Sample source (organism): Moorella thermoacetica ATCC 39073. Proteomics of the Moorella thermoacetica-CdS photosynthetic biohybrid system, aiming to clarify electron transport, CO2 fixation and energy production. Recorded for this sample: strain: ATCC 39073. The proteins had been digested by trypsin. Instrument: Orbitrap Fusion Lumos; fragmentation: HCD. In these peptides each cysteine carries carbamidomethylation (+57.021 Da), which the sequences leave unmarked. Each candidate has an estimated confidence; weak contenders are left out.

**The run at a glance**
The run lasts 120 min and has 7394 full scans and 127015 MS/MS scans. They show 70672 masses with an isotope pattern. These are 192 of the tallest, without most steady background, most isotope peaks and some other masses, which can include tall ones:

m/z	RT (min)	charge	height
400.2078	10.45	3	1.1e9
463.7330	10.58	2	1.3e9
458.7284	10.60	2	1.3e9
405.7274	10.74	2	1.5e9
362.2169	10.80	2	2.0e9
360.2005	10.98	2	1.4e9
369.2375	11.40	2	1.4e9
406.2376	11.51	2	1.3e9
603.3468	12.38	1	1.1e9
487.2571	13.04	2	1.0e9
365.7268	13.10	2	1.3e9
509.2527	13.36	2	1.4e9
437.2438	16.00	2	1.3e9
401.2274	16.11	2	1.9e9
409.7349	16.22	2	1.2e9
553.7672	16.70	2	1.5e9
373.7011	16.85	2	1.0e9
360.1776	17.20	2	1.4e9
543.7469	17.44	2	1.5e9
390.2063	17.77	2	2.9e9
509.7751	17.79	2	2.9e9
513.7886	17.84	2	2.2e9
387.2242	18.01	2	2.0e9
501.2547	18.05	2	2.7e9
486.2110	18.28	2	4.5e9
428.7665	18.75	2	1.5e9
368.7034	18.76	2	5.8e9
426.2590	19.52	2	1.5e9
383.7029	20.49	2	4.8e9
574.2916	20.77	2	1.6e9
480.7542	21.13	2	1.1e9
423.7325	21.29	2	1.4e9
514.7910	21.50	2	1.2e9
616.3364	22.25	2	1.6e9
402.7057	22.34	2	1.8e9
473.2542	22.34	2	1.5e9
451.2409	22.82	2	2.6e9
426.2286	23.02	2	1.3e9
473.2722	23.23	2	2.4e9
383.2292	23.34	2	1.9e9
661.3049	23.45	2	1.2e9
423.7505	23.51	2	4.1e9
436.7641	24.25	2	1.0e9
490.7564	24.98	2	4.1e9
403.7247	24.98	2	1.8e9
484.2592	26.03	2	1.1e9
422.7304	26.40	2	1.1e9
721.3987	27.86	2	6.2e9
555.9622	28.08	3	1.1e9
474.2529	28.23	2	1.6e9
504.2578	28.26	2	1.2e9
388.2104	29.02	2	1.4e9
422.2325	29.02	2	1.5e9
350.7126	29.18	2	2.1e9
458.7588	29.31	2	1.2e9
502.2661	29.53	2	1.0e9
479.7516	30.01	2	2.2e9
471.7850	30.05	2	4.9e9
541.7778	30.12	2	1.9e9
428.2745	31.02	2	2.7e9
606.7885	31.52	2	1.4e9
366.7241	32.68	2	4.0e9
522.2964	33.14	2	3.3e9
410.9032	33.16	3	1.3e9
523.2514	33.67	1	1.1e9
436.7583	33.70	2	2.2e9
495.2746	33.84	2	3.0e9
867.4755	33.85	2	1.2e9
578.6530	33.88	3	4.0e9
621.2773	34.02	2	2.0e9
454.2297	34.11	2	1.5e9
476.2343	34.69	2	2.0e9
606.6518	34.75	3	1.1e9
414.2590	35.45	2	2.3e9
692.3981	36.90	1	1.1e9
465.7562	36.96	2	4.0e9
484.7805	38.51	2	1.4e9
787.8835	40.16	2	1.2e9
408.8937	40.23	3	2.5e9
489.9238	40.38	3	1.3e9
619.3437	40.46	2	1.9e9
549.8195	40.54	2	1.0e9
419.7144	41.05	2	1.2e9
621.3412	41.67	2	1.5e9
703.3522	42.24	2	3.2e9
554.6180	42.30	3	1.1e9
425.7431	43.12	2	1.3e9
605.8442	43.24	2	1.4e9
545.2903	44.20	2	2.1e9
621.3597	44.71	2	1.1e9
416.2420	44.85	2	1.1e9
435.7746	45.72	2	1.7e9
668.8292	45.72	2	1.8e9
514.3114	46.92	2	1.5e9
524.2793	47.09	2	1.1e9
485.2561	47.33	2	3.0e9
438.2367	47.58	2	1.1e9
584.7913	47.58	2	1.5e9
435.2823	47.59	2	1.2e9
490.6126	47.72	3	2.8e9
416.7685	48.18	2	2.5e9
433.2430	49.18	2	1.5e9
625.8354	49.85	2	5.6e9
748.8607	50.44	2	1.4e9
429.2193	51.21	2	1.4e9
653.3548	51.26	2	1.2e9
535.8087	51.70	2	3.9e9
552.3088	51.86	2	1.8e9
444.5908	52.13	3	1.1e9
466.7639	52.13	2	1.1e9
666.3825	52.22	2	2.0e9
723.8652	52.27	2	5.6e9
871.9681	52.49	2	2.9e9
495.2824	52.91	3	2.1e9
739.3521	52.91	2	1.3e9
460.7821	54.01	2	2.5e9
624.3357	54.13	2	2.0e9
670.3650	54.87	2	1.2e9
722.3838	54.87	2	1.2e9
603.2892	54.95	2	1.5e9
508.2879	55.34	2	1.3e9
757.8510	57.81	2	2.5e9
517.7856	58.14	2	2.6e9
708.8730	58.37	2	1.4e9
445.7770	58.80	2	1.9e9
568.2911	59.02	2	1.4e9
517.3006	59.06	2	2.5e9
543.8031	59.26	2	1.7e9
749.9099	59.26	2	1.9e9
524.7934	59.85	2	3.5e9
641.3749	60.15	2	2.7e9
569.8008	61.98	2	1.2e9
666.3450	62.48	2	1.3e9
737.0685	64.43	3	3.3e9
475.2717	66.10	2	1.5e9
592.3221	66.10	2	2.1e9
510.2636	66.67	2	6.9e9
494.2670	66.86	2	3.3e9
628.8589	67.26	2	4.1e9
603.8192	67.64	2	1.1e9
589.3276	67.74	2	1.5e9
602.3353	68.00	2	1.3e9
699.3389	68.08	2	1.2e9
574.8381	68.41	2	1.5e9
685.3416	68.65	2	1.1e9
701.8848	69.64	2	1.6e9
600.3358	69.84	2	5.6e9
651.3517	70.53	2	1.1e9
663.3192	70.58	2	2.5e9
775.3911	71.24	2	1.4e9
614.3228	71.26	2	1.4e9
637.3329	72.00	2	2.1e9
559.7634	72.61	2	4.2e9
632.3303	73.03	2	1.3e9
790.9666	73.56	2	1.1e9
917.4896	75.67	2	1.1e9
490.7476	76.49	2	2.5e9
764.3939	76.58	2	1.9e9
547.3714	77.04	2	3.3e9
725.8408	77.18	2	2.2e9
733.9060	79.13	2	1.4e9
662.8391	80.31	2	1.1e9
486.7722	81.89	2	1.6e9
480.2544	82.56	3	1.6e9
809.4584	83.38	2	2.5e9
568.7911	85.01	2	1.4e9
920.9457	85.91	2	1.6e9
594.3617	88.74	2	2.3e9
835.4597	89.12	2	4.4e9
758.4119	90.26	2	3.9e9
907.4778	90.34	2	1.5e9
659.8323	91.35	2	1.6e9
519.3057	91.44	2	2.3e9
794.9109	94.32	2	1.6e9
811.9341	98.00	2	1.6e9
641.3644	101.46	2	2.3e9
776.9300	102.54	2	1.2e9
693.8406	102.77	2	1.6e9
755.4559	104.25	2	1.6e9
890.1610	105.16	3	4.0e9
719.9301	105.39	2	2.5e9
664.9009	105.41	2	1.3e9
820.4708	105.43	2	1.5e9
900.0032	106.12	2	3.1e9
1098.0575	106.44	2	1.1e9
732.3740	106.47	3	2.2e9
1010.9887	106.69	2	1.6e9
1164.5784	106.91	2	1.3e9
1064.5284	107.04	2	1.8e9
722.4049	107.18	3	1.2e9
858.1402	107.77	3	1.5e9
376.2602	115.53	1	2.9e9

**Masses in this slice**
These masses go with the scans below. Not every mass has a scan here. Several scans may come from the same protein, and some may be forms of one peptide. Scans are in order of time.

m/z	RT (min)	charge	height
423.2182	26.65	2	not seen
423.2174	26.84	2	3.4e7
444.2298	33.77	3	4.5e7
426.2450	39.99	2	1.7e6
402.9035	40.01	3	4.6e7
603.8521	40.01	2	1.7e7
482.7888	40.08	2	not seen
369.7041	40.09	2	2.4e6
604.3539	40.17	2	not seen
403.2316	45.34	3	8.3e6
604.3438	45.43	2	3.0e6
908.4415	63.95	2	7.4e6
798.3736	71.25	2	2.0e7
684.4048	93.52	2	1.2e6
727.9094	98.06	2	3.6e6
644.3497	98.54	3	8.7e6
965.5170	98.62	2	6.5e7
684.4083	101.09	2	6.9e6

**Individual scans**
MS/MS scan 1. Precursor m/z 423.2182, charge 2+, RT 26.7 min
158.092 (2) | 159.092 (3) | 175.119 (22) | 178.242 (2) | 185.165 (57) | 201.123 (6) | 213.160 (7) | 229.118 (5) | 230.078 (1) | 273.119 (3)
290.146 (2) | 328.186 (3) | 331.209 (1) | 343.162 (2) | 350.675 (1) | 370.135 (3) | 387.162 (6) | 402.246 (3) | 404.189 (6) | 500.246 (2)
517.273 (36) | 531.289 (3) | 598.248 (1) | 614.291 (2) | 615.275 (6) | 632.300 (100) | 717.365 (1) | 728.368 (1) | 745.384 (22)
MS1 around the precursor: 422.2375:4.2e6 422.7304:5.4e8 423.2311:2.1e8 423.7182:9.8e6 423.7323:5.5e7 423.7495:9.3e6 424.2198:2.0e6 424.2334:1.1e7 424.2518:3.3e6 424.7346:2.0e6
Top candidate: GAWEAGVR [probable]
Peak assignments:
158.092 (2) y1-NH3 | 159.092 (3) imm(W) | 175.119 (22) y1 | 178.242 (2) ? | 185.165 (57) ? | 201.123 (6) ? | 213.160 (7) ? | 229.118 (5) ? | 230.078 (1) ? | 273.119 (3) ?
290.146 (2) ? | 328.186 (3) ? | 331.209 (1) y3 | 343.162 (2) ? | 350.675 (1) y6-NH3++ | 370.135 (3) ? | 387.162 (6) ? | 402.246 (3) y4 | 404.189 (6) ? | 500.246 (2) ?
517.273 (36) ? | 531.289 (3) y5 | 598.248 (1) ? | 614.291 (2) ? | 615.275 (6) ? | 632.300 (100) ? | 717.365 (1) y6 | 728.368 (1) ? | 745.384 (22) ?
Probably mixed in: VIDLNDR, 2+, precursor 422.73. Ions: b2 213.16, y2 290.15, b3 328.19, y3 404.19, y4 517.27, y5 632.30, y6 745.38

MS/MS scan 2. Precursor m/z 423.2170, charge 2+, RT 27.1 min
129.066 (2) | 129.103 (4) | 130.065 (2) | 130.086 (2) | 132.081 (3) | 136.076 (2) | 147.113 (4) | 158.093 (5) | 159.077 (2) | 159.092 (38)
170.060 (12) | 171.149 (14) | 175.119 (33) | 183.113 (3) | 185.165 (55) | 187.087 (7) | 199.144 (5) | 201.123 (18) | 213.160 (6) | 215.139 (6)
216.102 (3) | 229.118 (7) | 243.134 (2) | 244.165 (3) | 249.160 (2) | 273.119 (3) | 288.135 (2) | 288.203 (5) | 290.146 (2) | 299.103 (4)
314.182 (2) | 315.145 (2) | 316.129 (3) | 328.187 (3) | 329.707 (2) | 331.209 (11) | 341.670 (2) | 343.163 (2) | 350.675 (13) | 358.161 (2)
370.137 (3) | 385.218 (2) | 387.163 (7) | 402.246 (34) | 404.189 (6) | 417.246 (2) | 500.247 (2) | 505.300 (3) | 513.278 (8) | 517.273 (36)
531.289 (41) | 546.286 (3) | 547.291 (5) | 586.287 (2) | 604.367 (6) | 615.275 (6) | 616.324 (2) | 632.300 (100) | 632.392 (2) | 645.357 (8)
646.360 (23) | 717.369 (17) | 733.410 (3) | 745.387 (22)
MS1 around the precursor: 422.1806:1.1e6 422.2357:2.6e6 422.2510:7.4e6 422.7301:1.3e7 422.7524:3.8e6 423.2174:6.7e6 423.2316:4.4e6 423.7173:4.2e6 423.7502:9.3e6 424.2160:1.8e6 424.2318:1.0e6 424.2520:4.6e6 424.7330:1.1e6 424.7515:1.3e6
Same precursor as scan 1 and at about the same time. Shared peaks include that scan's y1, y3, y4, y5 and y6.
Top candidate: GAWEAGVR [secure]
Peak assignments:
129.066 (2) b2 | 129.103 (4) ? | 130.065 (2) ? | 130.086 (2) ? | 132.081 (3) ? | 136.076 (2) ? | 147.113 (4) ? | 158.093 (5) y1-NH3 | 159.077 (2) ? | 159.092 (38) imm(W)
170.060 (12) ? | 171.149 (14) ? | 175.119 (33) y1 | 183.113 (3) ? | 185.165 (55) ? | 187.087 (7) ? | 199.144 (5) ? | 201.123 (18) ? | 213.160 (6) ? | 215.139 (6) ?
216.102 (3) ? | 229.118 (7) ? | 243.134 (2) ? | 244.165 (3) ? | 249.160 (2) ? | 273.119 (3) ? | 288.135 (2) ? | 288.203 (5) ? | 290.146 (2) ? | 299.103 (4) ?
314.182 (2) y3-NH3 | 315.145 (2) b3 | 316.129 (3) ? | 328.187 (3) ? | 329.707 (2) ? | 331.209 (11) y3 | 341.670 (2) ? | 343.163 (2) ? | 350.675 (13) y6-NH3++ | 358.161 (2) ?
370.137 (3) ? | 385.218 (2) y4-NH3 | 387.163 (7) ? | 402.246 (34) y4 | 404.189 (6) ? | 417.246 (2) ? | 500.247 (2) ? | 505.300 (3) ? | 513.278 (8) y5-H2O | 517.273 (36) ?
531.289 (41) y5 | 546.286 (3) ? | 547.291 (5) ? | 586.287 (2) ? | 604.367 (6) ? | 615.275 (6) ? | 616.324 (2) ? | 632.300 (100) ? | 632.392 (2) ? | 645.357 (8) ?
646.360 (23) ? | 717.369 (17) y6 | 733.410 (3) ? | 745.387 (22) ?
Probably mixed in: VIDLNDR, 2+, precursor 422.73. Ions: b2 213.16, y2 290.15, b3 328.19, y3 404.19, y4 517.27, y5 632.30, y6 745.39

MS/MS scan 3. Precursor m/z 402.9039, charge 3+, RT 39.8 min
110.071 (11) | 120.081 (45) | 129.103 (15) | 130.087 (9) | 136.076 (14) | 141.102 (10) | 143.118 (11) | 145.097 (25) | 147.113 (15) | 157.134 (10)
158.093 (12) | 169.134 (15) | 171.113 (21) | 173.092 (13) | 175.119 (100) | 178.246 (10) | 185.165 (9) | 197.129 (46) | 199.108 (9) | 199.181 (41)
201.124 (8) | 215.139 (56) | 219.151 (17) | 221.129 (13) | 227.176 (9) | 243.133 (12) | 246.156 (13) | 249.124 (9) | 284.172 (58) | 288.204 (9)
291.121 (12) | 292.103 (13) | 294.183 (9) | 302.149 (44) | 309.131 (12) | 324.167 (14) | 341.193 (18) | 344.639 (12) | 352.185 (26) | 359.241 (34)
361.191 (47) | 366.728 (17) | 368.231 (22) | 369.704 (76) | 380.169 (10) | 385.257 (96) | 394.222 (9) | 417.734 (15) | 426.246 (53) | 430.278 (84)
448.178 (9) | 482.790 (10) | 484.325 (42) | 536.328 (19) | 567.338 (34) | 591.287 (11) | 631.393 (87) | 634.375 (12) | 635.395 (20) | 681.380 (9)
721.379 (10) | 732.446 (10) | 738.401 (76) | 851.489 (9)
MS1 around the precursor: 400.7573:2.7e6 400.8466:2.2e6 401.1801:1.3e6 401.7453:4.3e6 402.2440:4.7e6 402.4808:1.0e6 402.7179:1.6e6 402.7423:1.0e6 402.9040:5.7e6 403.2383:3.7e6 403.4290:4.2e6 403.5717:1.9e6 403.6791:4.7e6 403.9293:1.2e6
Top candidate: ELLIGNHALAR [secure]
Peak assignments:
110.071 (11) imm(H) | 120.081 (45) ? | 129.103 (15) ? | 130.087 (9) ? | 136.076 (14) ? | 141.102 (10) ? | 143.118 (11) internal-IG-CO | 145.097 (25) ? | 147.113 (15) ? | 157.134 (10) ?
158.093 (12) y1-NH3 | 169.134 (15) ? | 171.113 (21) internal-IG | 173.092 (13) ? | 175.119 (100) y1 | 178.246 (10) ? | 185.165 (9) ? | 197.129 (46) ? | 199.108 (9) ? | 199.181 (41) internal-LL-CO
201.124 (8) ? | 215.139 (56) a2 | 219.151 (17) ? | 221.129 (13) ? | 227.176 (9) internal-LL | 243.133 (12) b2 | 246.156 (13) y2 | 249.124 (9) ? | 284.172 (58) y5++ | 288.204 (9) ?
291.121 (12) ? | 292.103 (13) ? | 294.183 (9) ? | 302.149 (44) ? | 309.131 (12) internal-GNH | 324.167 (14) ? | 341.193 (18) y6++ | 344.639 (12) ? | 352.185 (26) ? | 359.241 (34) y3
361.191 (47) y7-NH3++ | 366.728 (17) ? | 368.231 (22) ? | 369.704 (76) y7++ | 380.169 (10) internal-GNHA | 385.257 (96) ? | 394.222 (9) ? | 417.734 (15) y8-NH3++ | 426.246 (53) y8++ | 430.278 (84) y4
448.178 (9) ? | 482.790 (10) y9++ | 484.325 (42) ? | 536.328 (19) ? | 567.338 (34) y5 | 591.287 (11) ? | 631.393 (87) ? | 634.375 (12) ? | 635.395 (20) ? | 681.380 (9) y6
721.379 (10) y7-NH3 | 732.446 (10) ? | 738.401 (76) y7 | 851.489 (9) y8

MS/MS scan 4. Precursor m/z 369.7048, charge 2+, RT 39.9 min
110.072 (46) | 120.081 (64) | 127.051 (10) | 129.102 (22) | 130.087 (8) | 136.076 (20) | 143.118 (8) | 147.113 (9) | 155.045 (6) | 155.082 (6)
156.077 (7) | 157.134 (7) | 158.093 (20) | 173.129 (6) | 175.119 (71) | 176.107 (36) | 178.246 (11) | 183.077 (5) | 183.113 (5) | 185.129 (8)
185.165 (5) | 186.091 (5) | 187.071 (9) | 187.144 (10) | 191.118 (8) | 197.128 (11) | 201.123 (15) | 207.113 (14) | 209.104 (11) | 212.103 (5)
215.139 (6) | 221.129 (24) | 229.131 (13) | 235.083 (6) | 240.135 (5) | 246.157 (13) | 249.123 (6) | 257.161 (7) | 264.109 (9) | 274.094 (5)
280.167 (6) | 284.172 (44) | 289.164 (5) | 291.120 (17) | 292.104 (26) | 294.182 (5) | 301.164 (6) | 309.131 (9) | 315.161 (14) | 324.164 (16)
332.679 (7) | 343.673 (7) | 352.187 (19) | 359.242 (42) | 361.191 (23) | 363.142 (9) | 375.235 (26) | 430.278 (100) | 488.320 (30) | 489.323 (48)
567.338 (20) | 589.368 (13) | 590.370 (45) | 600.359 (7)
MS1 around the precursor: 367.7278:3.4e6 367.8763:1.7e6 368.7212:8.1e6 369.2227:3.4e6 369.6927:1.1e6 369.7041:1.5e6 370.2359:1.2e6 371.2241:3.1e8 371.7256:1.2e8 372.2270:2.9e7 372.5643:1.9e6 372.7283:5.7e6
Against scan 3, the neutral mass is about 468.29 Da lighter. The peaks in common include that scan's y1, y2, y3, y4, y5 and y5++.
Top candidate: GNHALAR [secure]
Peak assignments:
110.072 (46) imm(H) | 120.081 (64) ? | 127.051 (10) ? | 129.102 (22) ? | 130.087 (8) ? | 136.076 (20) ? | 143.118 (8) ? | 147.113 (9) ? | 155.045 (6) b2-NH3 | 155.082 (6) ?
156.077 (7) ? | 157.134 (7) internal-AL-CO | 158.093 (20) y1-NH3 | 173.129 (6) ? | 175.119 (71) y1 | 176.107 (36) ? | 178.246 (11) ? | 183.077 (5) ? | 183.113 (5) ? | 185.129 (8) internal-AL
185.165 (5) ? | 186.091 (5) ? | 187.071 (9) ? | 187.144 (10) ? | 191.118 (8) ? | 197.128 (11) ? | 201.123 (15) ? | 207.113 (14) ? | 209.104 (11) internal-HA | 212.103 (5) ?
215.139 (6) ? | 221.129 (24) ? | 229.131 (13) y2-NH3 | 235.083 (6) ? | 240.135 (5) ? | 246.157 (13) y2 | 249.123 (6) ? | 257.161 (7) ? | 264.109 (9) ? | 274.094 (5) ?
280.167 (6) ? | 284.172 (44) y5++ | 289.164 (5) ? | 291.120 (17) b3-H2O | 292.104 (26) b3-NH3 | 294.182 (5) ? | 301.164 (6) ? | 309.131 (9) b3 | 315.161 (14) ? | 324.164 (16) ?
332.679 (7) y6-NH3++ | 343.673 (7) ? | 352.187 (19) ? | 359.242 (42) y3 | 361.191 (23) prec-NH3++ | 363.142 (9) b4-NH3 | 375.235 (26) ? | 430.278 (100) y4 | 488.320 (30) ? | 489.323 (48) ?
567.338 (20) y5 | 589.368 (13) ? | 590.370 (45) ? | 600.359 (7) ?

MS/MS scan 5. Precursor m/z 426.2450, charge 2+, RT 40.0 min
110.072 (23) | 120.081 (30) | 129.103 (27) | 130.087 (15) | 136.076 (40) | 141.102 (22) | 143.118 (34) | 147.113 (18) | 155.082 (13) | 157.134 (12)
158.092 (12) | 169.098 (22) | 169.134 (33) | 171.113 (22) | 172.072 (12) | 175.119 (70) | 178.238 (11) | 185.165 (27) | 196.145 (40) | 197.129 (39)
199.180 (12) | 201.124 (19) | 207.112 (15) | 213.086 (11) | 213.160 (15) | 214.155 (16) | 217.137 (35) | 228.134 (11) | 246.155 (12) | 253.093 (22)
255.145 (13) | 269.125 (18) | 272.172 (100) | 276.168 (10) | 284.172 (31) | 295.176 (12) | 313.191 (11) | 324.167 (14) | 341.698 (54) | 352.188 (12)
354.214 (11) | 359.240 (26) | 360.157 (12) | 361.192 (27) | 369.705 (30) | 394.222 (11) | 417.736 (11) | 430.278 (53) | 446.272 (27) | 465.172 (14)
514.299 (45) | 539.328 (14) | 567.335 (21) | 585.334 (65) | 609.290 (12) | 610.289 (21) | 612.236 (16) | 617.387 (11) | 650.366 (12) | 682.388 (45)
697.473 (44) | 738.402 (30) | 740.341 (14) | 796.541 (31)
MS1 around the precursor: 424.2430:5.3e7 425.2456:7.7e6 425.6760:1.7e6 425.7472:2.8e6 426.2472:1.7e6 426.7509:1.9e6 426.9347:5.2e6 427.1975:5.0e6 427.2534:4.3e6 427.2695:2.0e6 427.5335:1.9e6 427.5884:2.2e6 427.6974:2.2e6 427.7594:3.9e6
Relative to scan 4, the neutral mass is about 113.08 Da heavier. Recurring here: scan 4's y1, y2, y3, y4, y5 and y5++.
Top candidate: IGNHALAR [secure]
Peak assignments:
110.072 (23) imm(H) | 120.081 (30) ? | 129.103 (27) ? | 130.087 (15) ? | 136.076 (40) ? | 141.102 (22) ? | 143.118 (34) a2 | 147.113 (18) ? | 155.082 (13) ? | 157.134 (12) ?
158.092 (12) y1-NH3 | 169.098 (22) ? | 169.134 (33) ? | 171.113 (22) b2 | 172.072 (12) ? | 175.119 (70) y1 | 178.238 (11) ? | 185.165 (27) ? | 196.145 (40) ? | 197.129 (39) ?
199.180 (12) ? | 201.124 (19) ? | 207.112 (15) ? | 213.086 (11) ? | 213.160 (15) ? | 214.155 (16) ? | 217.137 (35) ? | 228.134 (11) ? | 246.155 (12) y2 | 253.093 (22) ?
255.145 (13) ? | 269.125 (18) ? | 272.172 (100) ? | 276.168 (10) ? | 284.172 (31) y5++ | 295.176 (12) ? | 313.191 (11) ? | 324.167 (14) ? | 341.698 (54) ? | 352.188 (12) ?
354.214 (11) ? | 359.240 (26) y3 | 360.157 (12) ? | 361.192 (27) y7-NH3++ | 369.705 (30) y7++ | 394.222 (11) ? | 417.736 (11) prec-NH3++ | 430.278 (53) y4 | 446.272 (27) ? | 465.172 (14) ?
514.299 (45) ? | 539.328 (14) ? | 567.335 (21) y5 | 585.334 (65) ? | 609.290 (12) ? | 610.289 (21) ? | 612.236 (16) ? | 617.387 (11) ? | 650.366 (12) ? | 682.388 (45) ?
697.473 (44) ? | 738.402 (30) y7 | 740.341 (14) ? | 796.541 (31) ?

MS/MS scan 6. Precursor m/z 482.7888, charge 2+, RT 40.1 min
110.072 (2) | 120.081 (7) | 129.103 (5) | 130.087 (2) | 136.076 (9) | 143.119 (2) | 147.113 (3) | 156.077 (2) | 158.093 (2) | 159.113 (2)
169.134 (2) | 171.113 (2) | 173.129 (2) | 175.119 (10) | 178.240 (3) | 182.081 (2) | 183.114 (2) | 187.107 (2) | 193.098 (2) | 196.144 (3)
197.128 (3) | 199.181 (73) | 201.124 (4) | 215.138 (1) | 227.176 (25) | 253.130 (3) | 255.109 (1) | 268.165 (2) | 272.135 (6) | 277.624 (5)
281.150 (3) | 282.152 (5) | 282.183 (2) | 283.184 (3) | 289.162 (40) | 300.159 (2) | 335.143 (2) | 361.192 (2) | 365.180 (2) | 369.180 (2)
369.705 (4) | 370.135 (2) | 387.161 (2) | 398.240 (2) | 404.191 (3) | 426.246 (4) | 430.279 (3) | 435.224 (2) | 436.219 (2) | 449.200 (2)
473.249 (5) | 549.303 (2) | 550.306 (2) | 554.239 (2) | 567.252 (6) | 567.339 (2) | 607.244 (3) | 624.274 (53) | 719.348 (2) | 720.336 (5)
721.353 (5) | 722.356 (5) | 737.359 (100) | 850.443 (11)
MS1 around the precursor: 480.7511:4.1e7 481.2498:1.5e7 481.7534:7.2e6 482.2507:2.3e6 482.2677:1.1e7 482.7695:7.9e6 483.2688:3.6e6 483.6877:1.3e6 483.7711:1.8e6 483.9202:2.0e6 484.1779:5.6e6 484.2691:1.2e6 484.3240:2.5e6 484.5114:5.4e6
Against scan 5, this peptide measures about 113.09 Da heavier. Recurring here: scan 5's y1, y4, y5 and y7++.
Top candidate: LIGNHALAR [uncertain]
Peak assignments:
110.072 (2) imm(H) | 120.081 (7) ? | 129.103 (5) ? | 130.087 (2) ? | 136.076 (9) ? | 143.119 (2) ? | 147.113 (3) ? | 156.077 (2) ? | 158.093 (2) y1-NH3 | 159.113 (2) ?
169.134 (2) ? | 171.113 (2) ? | 173.129 (2) ? | 175.119 (10) y1 | 178.240 (3) ? | 182.081 (2) ? | 183.114 (2) ? | 187.107 (2) ? | 193.098 (2) ? | 196.144 (3) ?
197.128 (3) ? | 199.181 (73) a2 | 201.124 (4) ? | 215.138 (1) ? | 227.176 (25) b2 | 253.130 (3) ? | 255.109 (1) ? | 268.165 (2) ? | 272.135 (6) ? | 277.624 (5) ?
281.150 (3) ? | 282.152 (5) ? | 282.183 (2) ? | 283.184 (3) ? | 289.162 (40) ? | 300.159 (2) ? | 335.143 (2) ? | 361.192 (2) y7-NH3++ | 365.180 (2) ? | 369.180 (2) ?
369.705 (4) y7++ | 370.135 (2) ? | 387.161 (2) ? | 398.240 (2) b4 | 404.191 (3) ? | 426.246 (4) y8++ | 430.279 (3) y4 | 435.224 (2) ? | 436.219 (2) ? | 449.200 (2) ?
473.249 (5) ? | 549.303 (2) ? | 550.306 (2) y5-NH3 | 554.239 (2) ? | 567.252 (6) ? | 567.339 (2) y5 | 607.244 (3) ? | 624.274 (53) ? | 719.348 (2) ? | 720.336 (5) ?
721.353 (5) ? | 722.356 (5) ? | 737.359 (100) ? | 850.443 (11) ?

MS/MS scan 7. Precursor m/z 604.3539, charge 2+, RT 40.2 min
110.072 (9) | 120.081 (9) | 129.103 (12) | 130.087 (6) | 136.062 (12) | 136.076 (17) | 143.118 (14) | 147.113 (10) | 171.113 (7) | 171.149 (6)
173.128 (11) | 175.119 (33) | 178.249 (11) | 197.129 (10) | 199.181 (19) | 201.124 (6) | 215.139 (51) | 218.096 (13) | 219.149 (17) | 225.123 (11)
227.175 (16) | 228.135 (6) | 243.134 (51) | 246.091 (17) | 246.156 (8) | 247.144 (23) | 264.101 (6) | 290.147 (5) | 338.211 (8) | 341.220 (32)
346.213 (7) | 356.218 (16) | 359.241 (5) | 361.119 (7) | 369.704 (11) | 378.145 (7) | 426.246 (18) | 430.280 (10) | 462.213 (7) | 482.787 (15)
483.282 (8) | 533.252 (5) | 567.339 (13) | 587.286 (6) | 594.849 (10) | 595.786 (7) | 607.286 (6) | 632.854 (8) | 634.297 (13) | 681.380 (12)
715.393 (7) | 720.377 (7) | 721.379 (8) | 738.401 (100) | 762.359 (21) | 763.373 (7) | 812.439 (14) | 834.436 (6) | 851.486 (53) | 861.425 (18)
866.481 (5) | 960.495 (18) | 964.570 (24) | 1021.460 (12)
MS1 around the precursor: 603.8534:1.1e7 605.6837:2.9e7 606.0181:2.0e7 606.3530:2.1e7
Top candidate: ELLIGNHALAR as its M+1 isotope [secure]
Peak assignments:
110.072 (9) imm(H) | 120.081 (9) ? | 129.103 (12) ? | 130.087 (6) ? | 136.062 (12) ? | 136.076 (17) ? | 143.118 (14) internal-IG-CO | 147.113 (10) ? | 171.113 (7) internal-IG | 171.149 (6) ?
173.128 (11) ? | 175.119 (33) y1 | 178.249 (11) ? | 197.129 (10) ? | 199.181 (19) internal-LL-CO | 201.124 (6) ? | 215.139 (51) a2 | 218.096 (13) ? | 219.149 (17) ? | 225.123 (11) b2-H2O
227.175 (16) internal-LL | 228.135 (6) ? | 243.134 (51) b2 | 246.091 (17) ? | 246.156 (8) y2 | 247.144 (23) ? | 264.101 (6) ? | 290.147 (5) ? | 338.211 (8) b3-H2O | 341.220 (32) ?
346.213 (7) ? | 356.218 (16) b3 | 359.241 (5) y3 | 361.119 (7) ? | 369.704 (11) y7++ | 378.145 (7) ? | 426.246 (18) y8++ | 430.280 (10) y4 | 462.213 (7) ? | 482.787 (15) y9++
483.282 (8) ? | 533.252 (5) ? | 567.339 (13) y5 | 587.286 (6) ? | 594.849 (10) prec-H2O++ | 595.786 (7) ? | 607.286 (6) ? | 632.854 (8) ? | 634.297 (13) ? | 681.380 (12) y6
715.393 (7) ? | 720.377 (7) ? | 721.379 (8) y7-NH3 | 738.401 (100) y7 | 762.359 (21) ? | 763.373 (7) ? | 812.439 (14) ? | 834.436 (6) ? | 851.486 (53) y8 | 861.425 (18) ?
866.481 (5) ? | 960.495 (18) ? | 964.570 (24) y9 | 1021.460 (12) ?

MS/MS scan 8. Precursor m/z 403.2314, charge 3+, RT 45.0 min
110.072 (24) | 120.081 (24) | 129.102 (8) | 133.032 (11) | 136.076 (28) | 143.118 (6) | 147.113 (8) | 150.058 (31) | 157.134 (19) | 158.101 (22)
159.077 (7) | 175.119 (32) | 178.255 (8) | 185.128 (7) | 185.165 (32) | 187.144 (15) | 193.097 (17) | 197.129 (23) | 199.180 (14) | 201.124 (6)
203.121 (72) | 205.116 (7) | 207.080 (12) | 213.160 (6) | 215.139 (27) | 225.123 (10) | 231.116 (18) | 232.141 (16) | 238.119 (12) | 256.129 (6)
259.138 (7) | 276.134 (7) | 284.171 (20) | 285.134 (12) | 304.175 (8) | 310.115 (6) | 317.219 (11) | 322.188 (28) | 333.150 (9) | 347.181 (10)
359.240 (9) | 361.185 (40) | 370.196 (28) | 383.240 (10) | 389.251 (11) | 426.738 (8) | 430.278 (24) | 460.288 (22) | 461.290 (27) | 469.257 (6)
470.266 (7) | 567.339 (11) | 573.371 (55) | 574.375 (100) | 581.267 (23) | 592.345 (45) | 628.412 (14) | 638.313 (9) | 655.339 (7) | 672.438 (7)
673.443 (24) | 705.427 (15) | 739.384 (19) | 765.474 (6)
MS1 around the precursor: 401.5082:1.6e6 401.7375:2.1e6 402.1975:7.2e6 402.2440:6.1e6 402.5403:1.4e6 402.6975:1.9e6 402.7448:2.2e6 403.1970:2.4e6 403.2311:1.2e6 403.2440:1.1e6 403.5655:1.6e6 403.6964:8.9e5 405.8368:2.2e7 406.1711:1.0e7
Compared with scan 3, this peptide measures about 0.98 Da heavier. The peaks in common include scan 3's y1, y3, y4, y5 and y5++. Shifted by that mass, divided by the ion's charge: scan 3's y7 to 739.38, y7++ to 370.20, y8++ to 426.74.
Top candidate: ELLIGN[Deamidated]HALAR [secure]
Peak assignments:
110.072 (24) imm(H) | 120.081 (24) ? | 129.102 (8) ? | 133.032 (11) ? | 136.076 (28) ? | 143.118 (6) ? | 147.113 (8) ? | 150.058 (31) ? | 157.134 (19) ? | 158.101 (22) ?
159.077 (7) ? | 175.119 (32) y1 | 178.255 (8) ? | 185.128 (7) ? | 185.165 (32) ? | 187.144 (15) ? | 193.097 (17) ? | 197.129 (23) ? | 199.180 (14) ? | 201.124 (6) ?
203.121 (72) ? | 205.116 (7) ? | 207.080 (12) ? | 213.160 (6) ? | 215.139 (27) a2 | 225.123 (10) b2-H2O | 231.116 (18) ? | 232.141 (16) ? | 238.119 (12) ? | 256.129 (6) ?
259.138 (7) ? | 276.134 (7) ? | 284.171 (20) y5++ | 285.134 (12) ? | 304.175 (8) ? | 310.115 (6) ? | 317.219 (11) ? | 322.188 (28) ? | 333.150 (9) ? | 347.181 (10) ?
359.240 (9) y3 | 361.185 (40) ? | 370.196 (28) y7++ | 383.240 (10) ? | 389.251 (11) ? | 426.738 (8) y8++ | 430.278 (24) y4 | 460.288 (22) ? | 461.290 (27) ? | 469.257 (6) ?
470.266 (7) ? | 567.339 (11) y5 | 573.371 (55) ? | 574.375 (100) ? | 581.267 (23) ? | 592.345 (45) ? | 628.412 (14) ? | 638.313 (9) ? | 655.339 (7) ? | 672.438 (7) ?
673.443 (24) ? | 705.427 (15) ? | 739.384 (19) y7 | 765.474 (6) ?

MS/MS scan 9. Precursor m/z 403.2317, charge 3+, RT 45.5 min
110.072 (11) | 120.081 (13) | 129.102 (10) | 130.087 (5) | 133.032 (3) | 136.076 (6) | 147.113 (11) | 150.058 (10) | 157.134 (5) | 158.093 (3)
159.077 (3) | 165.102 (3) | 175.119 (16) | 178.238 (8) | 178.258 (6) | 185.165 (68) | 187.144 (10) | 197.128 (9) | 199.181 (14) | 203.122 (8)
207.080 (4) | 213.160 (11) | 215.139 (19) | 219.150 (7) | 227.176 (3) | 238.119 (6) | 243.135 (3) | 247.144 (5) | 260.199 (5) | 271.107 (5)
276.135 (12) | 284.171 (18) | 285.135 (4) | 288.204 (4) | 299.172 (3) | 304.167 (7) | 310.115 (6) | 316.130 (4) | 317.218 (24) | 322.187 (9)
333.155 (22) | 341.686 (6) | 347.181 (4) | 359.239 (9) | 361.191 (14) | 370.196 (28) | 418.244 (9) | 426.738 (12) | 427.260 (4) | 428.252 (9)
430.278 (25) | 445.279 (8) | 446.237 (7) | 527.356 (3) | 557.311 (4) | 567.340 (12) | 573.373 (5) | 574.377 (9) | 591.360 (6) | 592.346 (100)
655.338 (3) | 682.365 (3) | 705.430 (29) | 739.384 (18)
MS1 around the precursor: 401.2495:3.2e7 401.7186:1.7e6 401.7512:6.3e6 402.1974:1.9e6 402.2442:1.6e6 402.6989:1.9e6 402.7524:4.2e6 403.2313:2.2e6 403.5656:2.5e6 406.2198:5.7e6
Same precursor as scan 8 and at about the same time. Shared peaks include scan 8's y1, y3, y4, y5, y5++, y7, y7++ and y8++.
Top candidate: ELLIGN[Deamidated]HALAR [secure]
Peak assignments:
110.072 (11) imm(H) | 120.081 (13) ? | 129.102 (10) ? | 130.087 (5) ? | 133.032 (3) ? | 136.076 (6) ? | 147.113 (11) ? | 150.058 (10) ? | 157.134 (5) ? | 158.093 (3) y1-NH3
159.077 (3) ? | 165.102 (3) ? | 175.119 (16) y1 | 178.238 (8) ? | 178.258 (6) ? | 185.165 (68) ? | 187.144 (10) ? | 197.128 (9) ? | 199.181 (14) ? | 203.122 (8) ?
207.080 (4) ? | 213.160 (11) ? | 215.139 (19) a2 | 219.150 (7) ? | 227.176 (3) ? | 238.119 (6) ? | 243.135 (3) b2 | 247.144 (5) ? | 260.199 (5) ? | 271.107 (5) ?
276.135 (12) ? | 284.171 (18) y5++ | 285.135 (4) ? | 288.204 (4) ? | 299.172 (3) ? | 304.167 (7) ? | 310.115 (6) internal-GN[Deamidated]H | 316.130 (4) ? | 317.218 (24) ? | 322.187 (9) internal-HAL
333.155 (22) ? | 341.686 (6) y6++ | 347.181 (4) ? | 359.239 (9) y3 | 361.191 (14) ? | 370.196 (28) y7++ | 418.244 (9) ? | 426.738 (12) y8++ | 427.260 (4) ? | 428.252 (9) ?
430.278 (25) y4 | 445.279 (8) ? | 446.237 (7) ? | 527.356 (3) ? | 557.311 (4) ? | 567.340 (12) y5 | 573.373 (5) ? | 574.377 (9) ? | 591.360 (6) ? | 592.346 (100) ?
655.338 (3) ? | 682.365 (3) y6 | 705.430 (29) ? | 739.384 (18) y7

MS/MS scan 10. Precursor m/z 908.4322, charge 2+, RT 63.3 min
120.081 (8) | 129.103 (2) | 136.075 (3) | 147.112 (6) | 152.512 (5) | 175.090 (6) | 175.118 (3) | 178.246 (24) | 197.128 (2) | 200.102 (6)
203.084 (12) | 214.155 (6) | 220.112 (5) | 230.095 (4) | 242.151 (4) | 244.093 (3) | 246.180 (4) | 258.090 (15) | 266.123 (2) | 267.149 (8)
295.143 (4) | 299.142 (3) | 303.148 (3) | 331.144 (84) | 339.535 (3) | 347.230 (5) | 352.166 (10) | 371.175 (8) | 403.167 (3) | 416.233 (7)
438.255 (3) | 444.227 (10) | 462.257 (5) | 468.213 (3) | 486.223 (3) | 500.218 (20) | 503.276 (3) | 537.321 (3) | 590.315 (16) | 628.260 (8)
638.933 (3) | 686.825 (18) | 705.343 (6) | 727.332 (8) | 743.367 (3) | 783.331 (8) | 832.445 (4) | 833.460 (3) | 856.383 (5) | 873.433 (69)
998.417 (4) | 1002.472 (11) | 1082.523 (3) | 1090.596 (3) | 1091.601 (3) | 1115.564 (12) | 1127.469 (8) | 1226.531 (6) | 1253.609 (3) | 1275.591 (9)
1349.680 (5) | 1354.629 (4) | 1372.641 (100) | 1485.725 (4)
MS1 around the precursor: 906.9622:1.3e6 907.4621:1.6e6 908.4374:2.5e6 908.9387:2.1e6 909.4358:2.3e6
Top candidate: MAQIPCLEPADSQEVK [secure]
Peak assignments:
120.081 (8) ? | 129.103 (2) y1-H2O | 136.075 (3) ? | 147.112 (6) y1 | 152.512 (5) ? | 175.090 (6) a2 | 175.118 (3) ? | 178.246 (24) ? | 197.128 (2) ? | 200.102 (6) internal-AQ
203.084 (12) b2 | 214.155 (6) internal-QI-CO | 220.112 (5) ? | 230.095 (4) internal-PC-CO | 242.151 (4) internal-QI | 244.093 (3) ? | 246.180 (4) y2 | 258.090 (15) internal-PC | 266.123 (2) ? | 267.149 (8) ?
295.143 (4) ? | 299.142 (3) ? | 303.148 (3) a3 | 331.144 (84) b3 | 339.535 (3) ? | 347.230 (5) ? | 352.166 (10) ? | 371.175 (8) internal-IPC | 403.167 (3) internal-CLE | 416.233 (7) a4
438.255 (3) ? | 444.227 (10) b4 | 462.257 (5) ? | 468.213 (3) ? | 486.223 (3) ? | 500.218 (20) internal-PCLE | 503.276 (3) y4 | 537.321 (3) ? | 590.315 (16) y5 | 628.260 (8) internal-PADSQE
638.933 (3) ? | 686.825 (18) y12++ | 705.343 (6) y6 | 727.332 (8) ? | 743.367 (3) y13++ | 783.331 (8) ? | 832.445 (4) ? | 833.460 (3) ? | 856.383 (5) ? | 873.433 (69) y8
998.417 (4) ? | 1002.472 (11) y9 | 1082.523 (3) ? | 1090.596 (3) ? | 1091.601 (3) ? | 1115.564 (12) y10 | 1127.469 (8) ? | 1226.531 (6) ? | 1253.609 (3) ? | 1275.591 (9) y11
1349.680 (5) ? | 1354.629 (4) y12-H2O | 1372.641 (100) y12 | 1485.725 (4) y13

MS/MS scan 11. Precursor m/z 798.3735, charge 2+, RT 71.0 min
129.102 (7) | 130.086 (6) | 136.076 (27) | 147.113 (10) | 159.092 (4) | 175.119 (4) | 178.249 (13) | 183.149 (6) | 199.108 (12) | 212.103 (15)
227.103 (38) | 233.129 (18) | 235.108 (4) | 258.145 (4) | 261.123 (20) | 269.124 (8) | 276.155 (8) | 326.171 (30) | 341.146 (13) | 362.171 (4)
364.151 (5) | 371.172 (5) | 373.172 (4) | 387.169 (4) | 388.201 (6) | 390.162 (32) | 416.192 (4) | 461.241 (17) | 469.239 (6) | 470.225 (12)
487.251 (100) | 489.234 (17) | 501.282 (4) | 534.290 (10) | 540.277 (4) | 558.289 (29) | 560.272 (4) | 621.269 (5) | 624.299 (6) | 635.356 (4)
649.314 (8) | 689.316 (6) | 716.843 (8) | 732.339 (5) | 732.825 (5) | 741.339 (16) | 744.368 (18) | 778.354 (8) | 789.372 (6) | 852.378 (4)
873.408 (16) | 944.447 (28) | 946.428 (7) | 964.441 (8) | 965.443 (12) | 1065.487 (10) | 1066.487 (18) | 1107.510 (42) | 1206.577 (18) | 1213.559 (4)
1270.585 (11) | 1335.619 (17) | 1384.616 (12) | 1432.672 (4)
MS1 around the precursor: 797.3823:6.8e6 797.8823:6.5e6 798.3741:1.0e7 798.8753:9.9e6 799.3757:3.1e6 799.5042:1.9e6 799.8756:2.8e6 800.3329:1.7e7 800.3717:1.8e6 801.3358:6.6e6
Top candidate: YPEVYAEWAPNEK [secure]
Peak assignments:
129.102 (7) y1-H2O | 130.086 (6) y1-NH3 | 136.076 (27) imm(Y) | 147.113 (10) y1 | 159.092 (4) imm(W) | 175.119 (4) ? | 178.249 (13) ? | 183.149 (6) ? | 199.108 (12) internal-PE-CO | 212.103 (15) internal-PN
227.103 (38) internal-PE | 233.129 (18) a2 | 235.108 (4) internal-YA | 258.145 (4) y2-H2O | 261.123 (20) b2 | 269.124 (8) ? | 276.155 (8) y2 | 326.171 (30) internal-PEV | 341.146 (13) internal-PNE | 362.171 (4) a3
364.151 (5) internal-YAE | 371.172 (5) ? | 373.172 (4) y3-NH3 | 387.169 (4) internal-AEW | 388.201 (6) ? | 390.162 (32) b3 | 416.192 (4) ? | 461.241 (17) a4 | 469.239 (6) y4-H2O | 470.225 (12) y4-NH3
487.251 (100) y4 | 489.234 (17) b4 | 501.282 (4) ? | 534.290 (10) ? | 540.277 (4) y5-H2O | 558.289 (29) y5 | 560.272 (4) internal-PEVYA | 621.269 (5) ? | 624.299 (6) ? | 635.356 (4) ?
649.314 (8) ? | 689.316 (6) internal-PEVYAE | 716.843 (8) y12++ | 732.339 (5) ? | 732.825 (5) ? | 741.339 (16) ? | 744.368 (18) y6 | 778.354 (8) ? | 789.372 (6) prec-H2O++ | 852.378 (4) b7
873.408 (16) y7 | 944.447 (28) y8 | 946.428 (7) ? | 964.441 (8) ? | 965.443 (12) ? | 1065.487 (10) ? | 1066.487 (18) ? | 1107.510 (42) y9 | 1206.577 (18) y10 | 1213.559 (4) ?
1270.585 (11) ? | 1335.619 (17) y11 | 1384.616 (12) ? | 1432.672 (4) y12
Probably mixed in: LPNGFTWEDGSGSVK, 2+, precursor 797.38. Ions: y6 534.29, y7 649.31, y8 778.35, y9 964.44, y10 1065.49

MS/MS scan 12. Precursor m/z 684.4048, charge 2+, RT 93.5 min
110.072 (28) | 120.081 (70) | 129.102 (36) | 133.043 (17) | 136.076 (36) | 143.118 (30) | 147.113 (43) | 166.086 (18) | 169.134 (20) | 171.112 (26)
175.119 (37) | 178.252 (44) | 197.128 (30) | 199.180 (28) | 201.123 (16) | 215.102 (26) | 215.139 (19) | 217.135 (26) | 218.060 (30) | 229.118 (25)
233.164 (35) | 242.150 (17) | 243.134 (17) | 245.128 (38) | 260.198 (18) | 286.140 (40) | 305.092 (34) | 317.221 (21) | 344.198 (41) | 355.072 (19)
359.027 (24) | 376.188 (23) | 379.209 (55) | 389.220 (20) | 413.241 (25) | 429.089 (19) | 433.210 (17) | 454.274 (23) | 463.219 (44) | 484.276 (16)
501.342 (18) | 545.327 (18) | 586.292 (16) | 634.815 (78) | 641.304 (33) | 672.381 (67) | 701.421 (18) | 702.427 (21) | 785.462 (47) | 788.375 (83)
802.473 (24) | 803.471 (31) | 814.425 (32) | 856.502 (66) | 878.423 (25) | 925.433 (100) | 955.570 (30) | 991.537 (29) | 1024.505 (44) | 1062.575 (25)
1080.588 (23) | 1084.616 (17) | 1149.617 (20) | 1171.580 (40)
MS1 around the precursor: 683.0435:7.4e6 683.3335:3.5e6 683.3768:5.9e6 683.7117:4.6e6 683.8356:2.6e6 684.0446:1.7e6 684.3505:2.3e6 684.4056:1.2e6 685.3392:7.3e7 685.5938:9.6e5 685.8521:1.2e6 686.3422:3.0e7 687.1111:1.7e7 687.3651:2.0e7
Top candidate: VALEVAIGAAIGGAR [secure]
Peak assignments:
110.072 (28) ? | 120.081 (70) ? | 129.102 (36) ? | 133.043 (17) ? | 136.076 (36) ? | 143.118 (30) a2 | 147.113 (43) ? | 166.086 (18) ? | 169.134 (20) ? | 171.112 (26) b2
175.119 (37) y1 | 178.252 (44) ? | 197.128 (30) ? | 199.180 (28) ? | 201.123 (16) ? | 215.102 (26) ? | 215.139 (19) ? | 217.135 (26) ? | 218.060 (30) ? | 229.118 (25) ?
233.164 (35) ? | 242.150 (17) ? | 243.134 (17) ? | 245.128 (38) ? | 260.198 (18) ? | 286.140 (40) ? | 305.092 (34) ? | 317.221 (21) ? | 344.198 (41) ? | 355.072 (19) ?
359.027 (24) ? | 376.188 (23) ? | 379.209 (55) ? | 389.220 (20) ? | 413.241 (25) b4 | 429.089 (19) ? | 433.210 (17) ? | 454.274 (23) ? | 463.219 (44) ? | 484.276 (16) ?
501.342 (18) ? | 545.327 (18) ? | 586.292 (16) ? | 634.815 (78) ? | 641.304 (33) ? | 672.381 (67) y8 | 701.421 (18) ? | 702.427 (21) ? | 785.462 (47) y9 | 788.375 (83) ?
802.473 (24) ? | 803.471 (31) ? | 814.425 (32) ? | 856.502 (66) y10 | 878.423 (25) ? | 925.433 (100) ? | 955.570 (30) y11 | 991.537 (29) ? | 1024.505 (44) ? | 1062.575 (25) ?
1080.588 (23) ? | 1084.616 (17) y12 | 1149.617 (20) ? | 1171.580 (40) ?

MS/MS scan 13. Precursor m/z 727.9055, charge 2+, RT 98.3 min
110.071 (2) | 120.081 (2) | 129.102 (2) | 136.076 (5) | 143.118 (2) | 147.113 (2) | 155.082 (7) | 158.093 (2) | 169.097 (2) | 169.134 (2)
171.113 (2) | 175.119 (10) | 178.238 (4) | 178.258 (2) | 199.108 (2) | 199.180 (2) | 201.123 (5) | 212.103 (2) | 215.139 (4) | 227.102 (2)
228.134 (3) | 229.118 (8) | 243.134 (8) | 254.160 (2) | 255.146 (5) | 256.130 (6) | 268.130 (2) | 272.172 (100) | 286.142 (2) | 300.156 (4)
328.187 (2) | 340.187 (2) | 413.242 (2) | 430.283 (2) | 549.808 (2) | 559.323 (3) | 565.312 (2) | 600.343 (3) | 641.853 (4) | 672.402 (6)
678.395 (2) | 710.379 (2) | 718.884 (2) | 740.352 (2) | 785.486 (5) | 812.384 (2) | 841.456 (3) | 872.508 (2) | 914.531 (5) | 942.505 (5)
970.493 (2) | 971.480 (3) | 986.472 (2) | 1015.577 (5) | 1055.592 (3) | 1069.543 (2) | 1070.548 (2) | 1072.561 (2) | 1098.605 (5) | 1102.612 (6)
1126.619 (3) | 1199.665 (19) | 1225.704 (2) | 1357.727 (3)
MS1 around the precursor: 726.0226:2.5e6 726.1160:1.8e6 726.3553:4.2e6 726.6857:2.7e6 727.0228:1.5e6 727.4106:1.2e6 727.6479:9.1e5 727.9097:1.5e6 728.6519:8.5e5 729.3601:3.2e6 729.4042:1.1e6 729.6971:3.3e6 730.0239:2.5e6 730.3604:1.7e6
Top candidate: PGTPSTEIIEALAR [probable]
Peak assignments:
110.071 (2) ? | 120.081 (2) ? | 129.102 (2) ? | 136.076 (5) ? | 143.118 (2) ? | 147.113 (2) ? | 155.082 (7) b2 | 158.093 (2) y1-NH3 | 169.097 (2) ? | 169.134 (2) ?
171.113 (2) ? | 175.119 (10) y1 | 178.238 (4) ? | 178.258 (2) ? | 199.108 (2) ? | 199.180 (2) ? | 201.123 (5) ? | 212.103 (2) ? | 215.139 (4) ? | 227.102 (2) ?
228.134 (3) a3 | 229.118 (8) ? | 243.134 (8) ? | 254.160 (2) ? | 255.146 (5) ? | 256.130 (6) b3 | 268.130 (2) internal-TPS-H2O | 272.172 (100) ? | 286.142 (2) internal-TPS | 300.156 (4) ?
328.187 (2) ? | 340.187 (2) ? | 413.242 (2) ? | 430.283 (2) y4 | 549.808 (2) ? | 559.323 (3) y5 | 565.312 (2) ? | 600.343 (3) y11++ | 641.853 (4) y12-H2O++ | 672.402 (6) y6
678.395 (2) ? | 710.379 (2) ? | 718.884 (2) prec-H2O++ | 740.352 (2) ? | 785.486 (5) y7 | 812.384 (2) ? | 841.456 (3) ? | 872.508 (2) ? | 914.531 (5) y8 | 942.505 (5) ?
970.493 (2) ? | 971.480 (3) ? | 986.472 (2) ? | 1015.577 (5) y9 | 1055.592 (3) ? | 1069.543 (2) ? | 1070.548 (2) ? | 1072.561 (2) ? | 1098.605 (5) ? | 1102.612 (6) y10
1126.619 (3) ? | 1199.665 (19) y11 | 1225.704 (2) ? | 1357.727 (3) y13

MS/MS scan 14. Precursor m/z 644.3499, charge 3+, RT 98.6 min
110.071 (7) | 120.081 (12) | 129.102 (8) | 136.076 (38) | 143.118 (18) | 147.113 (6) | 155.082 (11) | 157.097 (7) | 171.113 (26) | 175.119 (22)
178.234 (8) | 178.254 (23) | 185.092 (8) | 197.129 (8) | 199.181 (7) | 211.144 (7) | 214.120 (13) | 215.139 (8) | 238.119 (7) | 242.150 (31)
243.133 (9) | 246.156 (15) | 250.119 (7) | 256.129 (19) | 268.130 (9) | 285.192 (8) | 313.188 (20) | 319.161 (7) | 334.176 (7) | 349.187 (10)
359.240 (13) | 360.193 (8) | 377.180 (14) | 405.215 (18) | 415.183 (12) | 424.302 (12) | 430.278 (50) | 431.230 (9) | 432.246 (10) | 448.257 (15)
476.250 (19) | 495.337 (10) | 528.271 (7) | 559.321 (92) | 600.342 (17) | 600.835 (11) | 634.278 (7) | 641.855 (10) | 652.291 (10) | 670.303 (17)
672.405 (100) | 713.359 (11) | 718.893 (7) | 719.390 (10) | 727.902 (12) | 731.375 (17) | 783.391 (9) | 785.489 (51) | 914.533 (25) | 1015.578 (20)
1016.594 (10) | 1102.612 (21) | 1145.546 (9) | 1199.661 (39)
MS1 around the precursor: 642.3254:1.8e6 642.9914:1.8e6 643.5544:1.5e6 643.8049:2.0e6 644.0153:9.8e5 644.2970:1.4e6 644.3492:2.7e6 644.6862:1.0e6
Top candidate: VAAAYPGTPSTEIIEALAR as its M+1 isotope [secure]
Peak assignments:
110.071 (7) ? | 120.081 (12) ? | 129.102 (8) ? | 136.076 (38) imm(Y) | 143.118 (18) a2 | 147.113 (6) ? | 155.082 (11) internal-PG | 157.097 (7) internal-PS-CO | 171.113 (26) b2 | 175.119 (22) y1
178.234 (8) ? | 178.254 (23) ? | 185.092 (8) internal-PS | 197.129 (8) ? | 199.181 (7) ? | 211.144 (7) ? | 214.120 (13) internal-AAA | 215.139 (8) internal-EI-CO | 238.119 (7) internal-PGT-H2O | 242.150 (31) b3
243.133 (9) internal-EI | 246.156 (15) y2 | 250.119 (7) ? | 256.129 (19) internal-PGT | 268.130 (9) ? | 285.192 (8) a4 | 313.188 (20) b4 | 319.161 (7) ? | 334.176 (7) ? | 349.187 (10) ?
359.240 (13) y3 | 360.193 (8) ? | 377.180 (14) internal-AAAY | 405.215 (18) ? | 415.183 (12) internal-PSTE | 424.302 (12) ? | 430.278 (50) y4 | 431.230 (9) ? | 432.246 (10) ? | 448.257 (15) a5
476.250 (19) b5 | 495.337 (10) ? | 528.271 (7) internal-PSTEI | 559.321 (92) y5 | 600.342 (17) y11++ | 600.835 (11) ? | 634.278 (7) ? | 641.855 (10) y12-H2O++ | 652.291 (10) ? | 670.303 (17) ?
672.405 (100) y6 | 713.359 (11) b8-H2O | 718.893 (7) y14-H2O++ | 719.390 (10) y14-NH3++ | 727.902 (12) y14++ | 731.375 (17) b8 | 783.391 (9) ? | 785.489 (51) y7 | 914.533 (25) y8 | 1015.578 (20) y9
1016.594 (10) ? | 1102.612 (21) y10 | 1145.546 (9) b12 | 1199.661 (39) y11

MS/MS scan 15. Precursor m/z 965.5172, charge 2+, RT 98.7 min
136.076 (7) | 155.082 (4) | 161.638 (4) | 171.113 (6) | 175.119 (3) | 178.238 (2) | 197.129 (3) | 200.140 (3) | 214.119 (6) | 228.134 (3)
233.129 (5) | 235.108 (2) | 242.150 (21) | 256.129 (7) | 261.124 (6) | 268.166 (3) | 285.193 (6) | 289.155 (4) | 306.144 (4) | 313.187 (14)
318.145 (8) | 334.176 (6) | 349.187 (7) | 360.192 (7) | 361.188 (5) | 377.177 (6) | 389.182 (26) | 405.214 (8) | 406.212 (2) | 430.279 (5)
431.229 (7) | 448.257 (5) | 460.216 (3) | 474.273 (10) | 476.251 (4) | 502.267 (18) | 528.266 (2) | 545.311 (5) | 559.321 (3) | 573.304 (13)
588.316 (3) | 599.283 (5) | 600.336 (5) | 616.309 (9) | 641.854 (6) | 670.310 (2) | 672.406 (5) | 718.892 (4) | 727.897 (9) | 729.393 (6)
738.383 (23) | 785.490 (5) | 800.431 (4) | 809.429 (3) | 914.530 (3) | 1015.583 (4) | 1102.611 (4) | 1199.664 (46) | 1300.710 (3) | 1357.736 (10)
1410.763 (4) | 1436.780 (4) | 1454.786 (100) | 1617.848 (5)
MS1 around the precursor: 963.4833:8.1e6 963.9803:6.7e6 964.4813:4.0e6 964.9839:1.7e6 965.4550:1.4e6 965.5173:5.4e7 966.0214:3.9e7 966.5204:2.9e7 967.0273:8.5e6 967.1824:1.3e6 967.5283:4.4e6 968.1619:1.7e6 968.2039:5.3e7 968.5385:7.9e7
Against scan 13, the neutral mass is about 475.22 Da heavier. Recurring here: that scan's y6, y7, y8, y9, y10, y11, y11++ and y13.
Top candidate: VAAAYPGTPSTEIIEALAR [secure]
Peak assignments:
136.076 (7) imm(Y) | 155.082 (4) internal-PG | 161.638 (4) ? | 171.113 (6) b2 | 175.119 (3) y1 | 178.238 (2) ? | 197.129 (3) ? | 200.140 (3) ? | 214.119 (6) internal-AAA | 228.134 (3) ?
233.129 (5) internal-YP-CO | 235.108 (2) internal-AY | 242.150 (21) b3 | 256.129 (7) internal-PGT | 261.124 (6) internal-YP | 268.166 (3) ? | 285.193 (6) a4 | 289.155 (4) ? | 306.144 (4) internal-AAY | 313.187 (14) b4
318.145 (8) internal-YPG | 334.176 (6) ? | 349.187 (7) ? | 360.192 (7) ? | 361.188 (5) ? | 377.177 (6) ? | 389.182 (26) internal-AYPG | 405.214 (8) ? | 406.212 (2) ? | 430.279 (5) y4
431.229 (7) ? | 448.257 (5) a5 | 460.216 (3) ? | 474.273 (10) ? | 476.251 (4) b5 | 502.267 (18) ? | 528.266 (2) internal-PSTEI | 545.311 (5) a6 | 559.321 (3) y5 | 573.304 (13) b6
588.316 (3) ? | 599.283 (5) ? | 600.336 (5) y11++ | 616.309 (9) ? | 641.854 (6) y12-H2O++ | 670.310 (2) ? | 672.406 (5) y6 | 718.892 (4) y14-H2O++ | 727.897 (9) y14++ | 729.393 (6) ?
738.383 (23) ? | 785.490 (5) y7 | 800.431 (4) y15-H2O++ | 809.429 (3) y15++ | 914.530 (3) y8 | 1015.583 (4) y9 | 1102.611 (4) y10 | 1199.664 (46) y11 | 1300.710 (3) y12 | 1357.736 (10) y13
1410.763 (4) ? | 1436.780 (4) y14-H2O | 1454.786 (100) y14 | 1617.848 (5) y15

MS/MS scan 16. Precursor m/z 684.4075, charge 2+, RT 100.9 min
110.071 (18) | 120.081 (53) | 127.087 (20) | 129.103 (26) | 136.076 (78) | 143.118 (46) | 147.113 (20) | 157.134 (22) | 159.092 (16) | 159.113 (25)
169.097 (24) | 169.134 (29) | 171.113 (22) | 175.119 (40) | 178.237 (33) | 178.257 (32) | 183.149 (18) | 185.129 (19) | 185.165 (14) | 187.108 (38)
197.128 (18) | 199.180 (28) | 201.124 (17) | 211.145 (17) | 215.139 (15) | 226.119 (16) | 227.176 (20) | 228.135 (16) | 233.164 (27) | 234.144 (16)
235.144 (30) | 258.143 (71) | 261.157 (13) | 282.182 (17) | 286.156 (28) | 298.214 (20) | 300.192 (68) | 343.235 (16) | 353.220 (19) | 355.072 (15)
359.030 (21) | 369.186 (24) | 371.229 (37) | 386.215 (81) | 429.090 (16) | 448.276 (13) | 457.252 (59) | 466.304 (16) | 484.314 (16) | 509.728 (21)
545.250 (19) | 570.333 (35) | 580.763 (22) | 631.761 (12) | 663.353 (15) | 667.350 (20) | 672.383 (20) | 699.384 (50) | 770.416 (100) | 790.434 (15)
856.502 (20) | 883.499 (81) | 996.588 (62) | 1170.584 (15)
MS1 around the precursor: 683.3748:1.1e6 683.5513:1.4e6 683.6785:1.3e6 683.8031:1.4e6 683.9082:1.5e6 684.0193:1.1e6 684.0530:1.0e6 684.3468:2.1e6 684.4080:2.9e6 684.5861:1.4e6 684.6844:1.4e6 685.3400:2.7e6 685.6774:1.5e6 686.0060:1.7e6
The same precursor as scan 12, but 7 min later. Recurring here: scan 12's b2, y1, y8 and y10.
Top candidate: VALEVAIGAAIGGAR [favoured]
Peak assignments:
110.071 (18) ? | 120.081 (53) ? | 127.087 (20) ? | 129.103 (26) ? | 136.076 (78) ? | 143.118 (46) a2 | 147.113 (20) ? | 157.134 (22) ? | 159.092 (16) ? | 159.113 (25) ?
169.097 (24) ? | 169.134 (29) ? | 171.113 (22) b2 | 175.119 (40) y1 | 178.237 (33) ? | 178.257 (32) ? | 183.149 (18) ? | 185.129 (19) ? | 185.165 (14) ? | 187.108 (38) ?
197.128 (18) ? | 199.180 (28) ? | 201.124 (17) ? | 211.145 (17) ? | 215.139 (15) ? | 226.119 (16) ? | 227.176 (20) ? | 228.135 (16) ? | 233.164 (27) ? | 234.144 (16) ?
235.144 (30) ? | 258.143 (71) ? | 261.157 (13) ? | 282.182 (17) ? | 286.156 (28) y3-NH3 | 298.214 (20) ? | 300.192 (68) ? | 343.235 (16) ? | 353.220 (19) ? | 355.072 (15) ?
359.030 (21) ? | 369.186 (24) ? | 371.229 (37) ? | 386.215 (81) ? | 429.090 (16) ? | 448.276 (13) ? | 457.252 (59) ? | 466.304 (16) ? | 484.314 (16) ? | 509.728 (21) ?
545.250 (19) ? | 570.333 (35) ? | 580.763 (22) ? | 631.761 (12) ? | 663.353 (15) ? | 667.350 (20) ? | 672.383 (20) y8 | 699.384 (50) ? | 770.416 (100) ? | 790.434 (15) ?
856.502 (20) y10 | 883.499 (81) ? | 996.588 (62) ? | 1170.584 (15) ?

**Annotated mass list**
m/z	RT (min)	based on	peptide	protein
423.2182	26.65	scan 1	GAWEAGVR	Indolepyruvate oxidoreductase subunit IorA (Q2RG75)
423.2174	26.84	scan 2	GAWEAGVR	Indolepyruvate oxidoreductase subunit IorA (Q2RG75)
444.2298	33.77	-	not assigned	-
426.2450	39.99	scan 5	IGNHALAR	Indolepyruvate oxidoreductase subunit IorA (Q2RG75)
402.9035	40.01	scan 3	ELLIGNHALAR	Indolepyruvate oxidoreductase subunit IorA (Q2RG75)
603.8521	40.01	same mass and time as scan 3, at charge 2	ELLIGNHALAR	Indolepyruvate oxidoreductase subunit IorA (Q2RG75)
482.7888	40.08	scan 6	LIGNHALAR (uncertain)	Indolepyruvate oxidoreductase subunit IorA (Q2RG75), if the peptide is right
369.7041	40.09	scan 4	GNHALAR	Indolepyruvate oxidoreductase subunit IorA (Q2RG75)
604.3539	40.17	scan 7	ELLIGNHALAR as its M+1 isotope	Indolepyruvate oxidoreductase subunit IorA (Q2RG75)
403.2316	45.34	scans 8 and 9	ELLIGN[Deamidated]HALAR	Indolepyruvate oxidoreductase subunit IorA (Q2RG75)
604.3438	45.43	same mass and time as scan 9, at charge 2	ELLIGN[Deamidated]HALAR	Indolepyruvate oxidoreductase subunit IorA (Q2RG75)
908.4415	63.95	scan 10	MAQIPCLEPADSQEVK	Indolepyruvate oxidoreductase subunit IorA (Q2RG75)
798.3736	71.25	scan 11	YPEVYAEWAPNEK	Indolepyruvate oxidoreductase subunit IorA (Q2RG75)
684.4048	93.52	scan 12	VALEVAIGAAIGGAR	Indolepyruvate oxidoreductase subunit IorA (Q2RG75)
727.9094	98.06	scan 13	PGTPSTEIIEALAR	Indolepyruvate oxidoreductase subunit IorA (Q2RG75)
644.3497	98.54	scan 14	VAAAYPGTPSTEIIEALAR as its M+1 isotope	Indolepyruvate oxidoreductase subunit IorA (Q2RG75)
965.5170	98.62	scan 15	VAAAYPGTPSTEIIEALAR	Indolepyruvate oxidoreductase subunit IorA (Q2RG75)
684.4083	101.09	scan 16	VALEVAIGAAIGGAR (uncertain)	Indolepyruvate oxidoreductase subunit IorA (Q2RG75), if the peptide is right

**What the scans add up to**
- Scans 1, 2, 3, 4, 5, 7, 8, 9, 10, 11, 12, 13, 14 and 15: 9 peptides of Indolepyruvate oxidoreductase subunit IorA (Moth_2277, Q2RG75). These scans cover residues 18-83 and 137-152 of its 631 residues. Scans 6 and 16 may belong here too.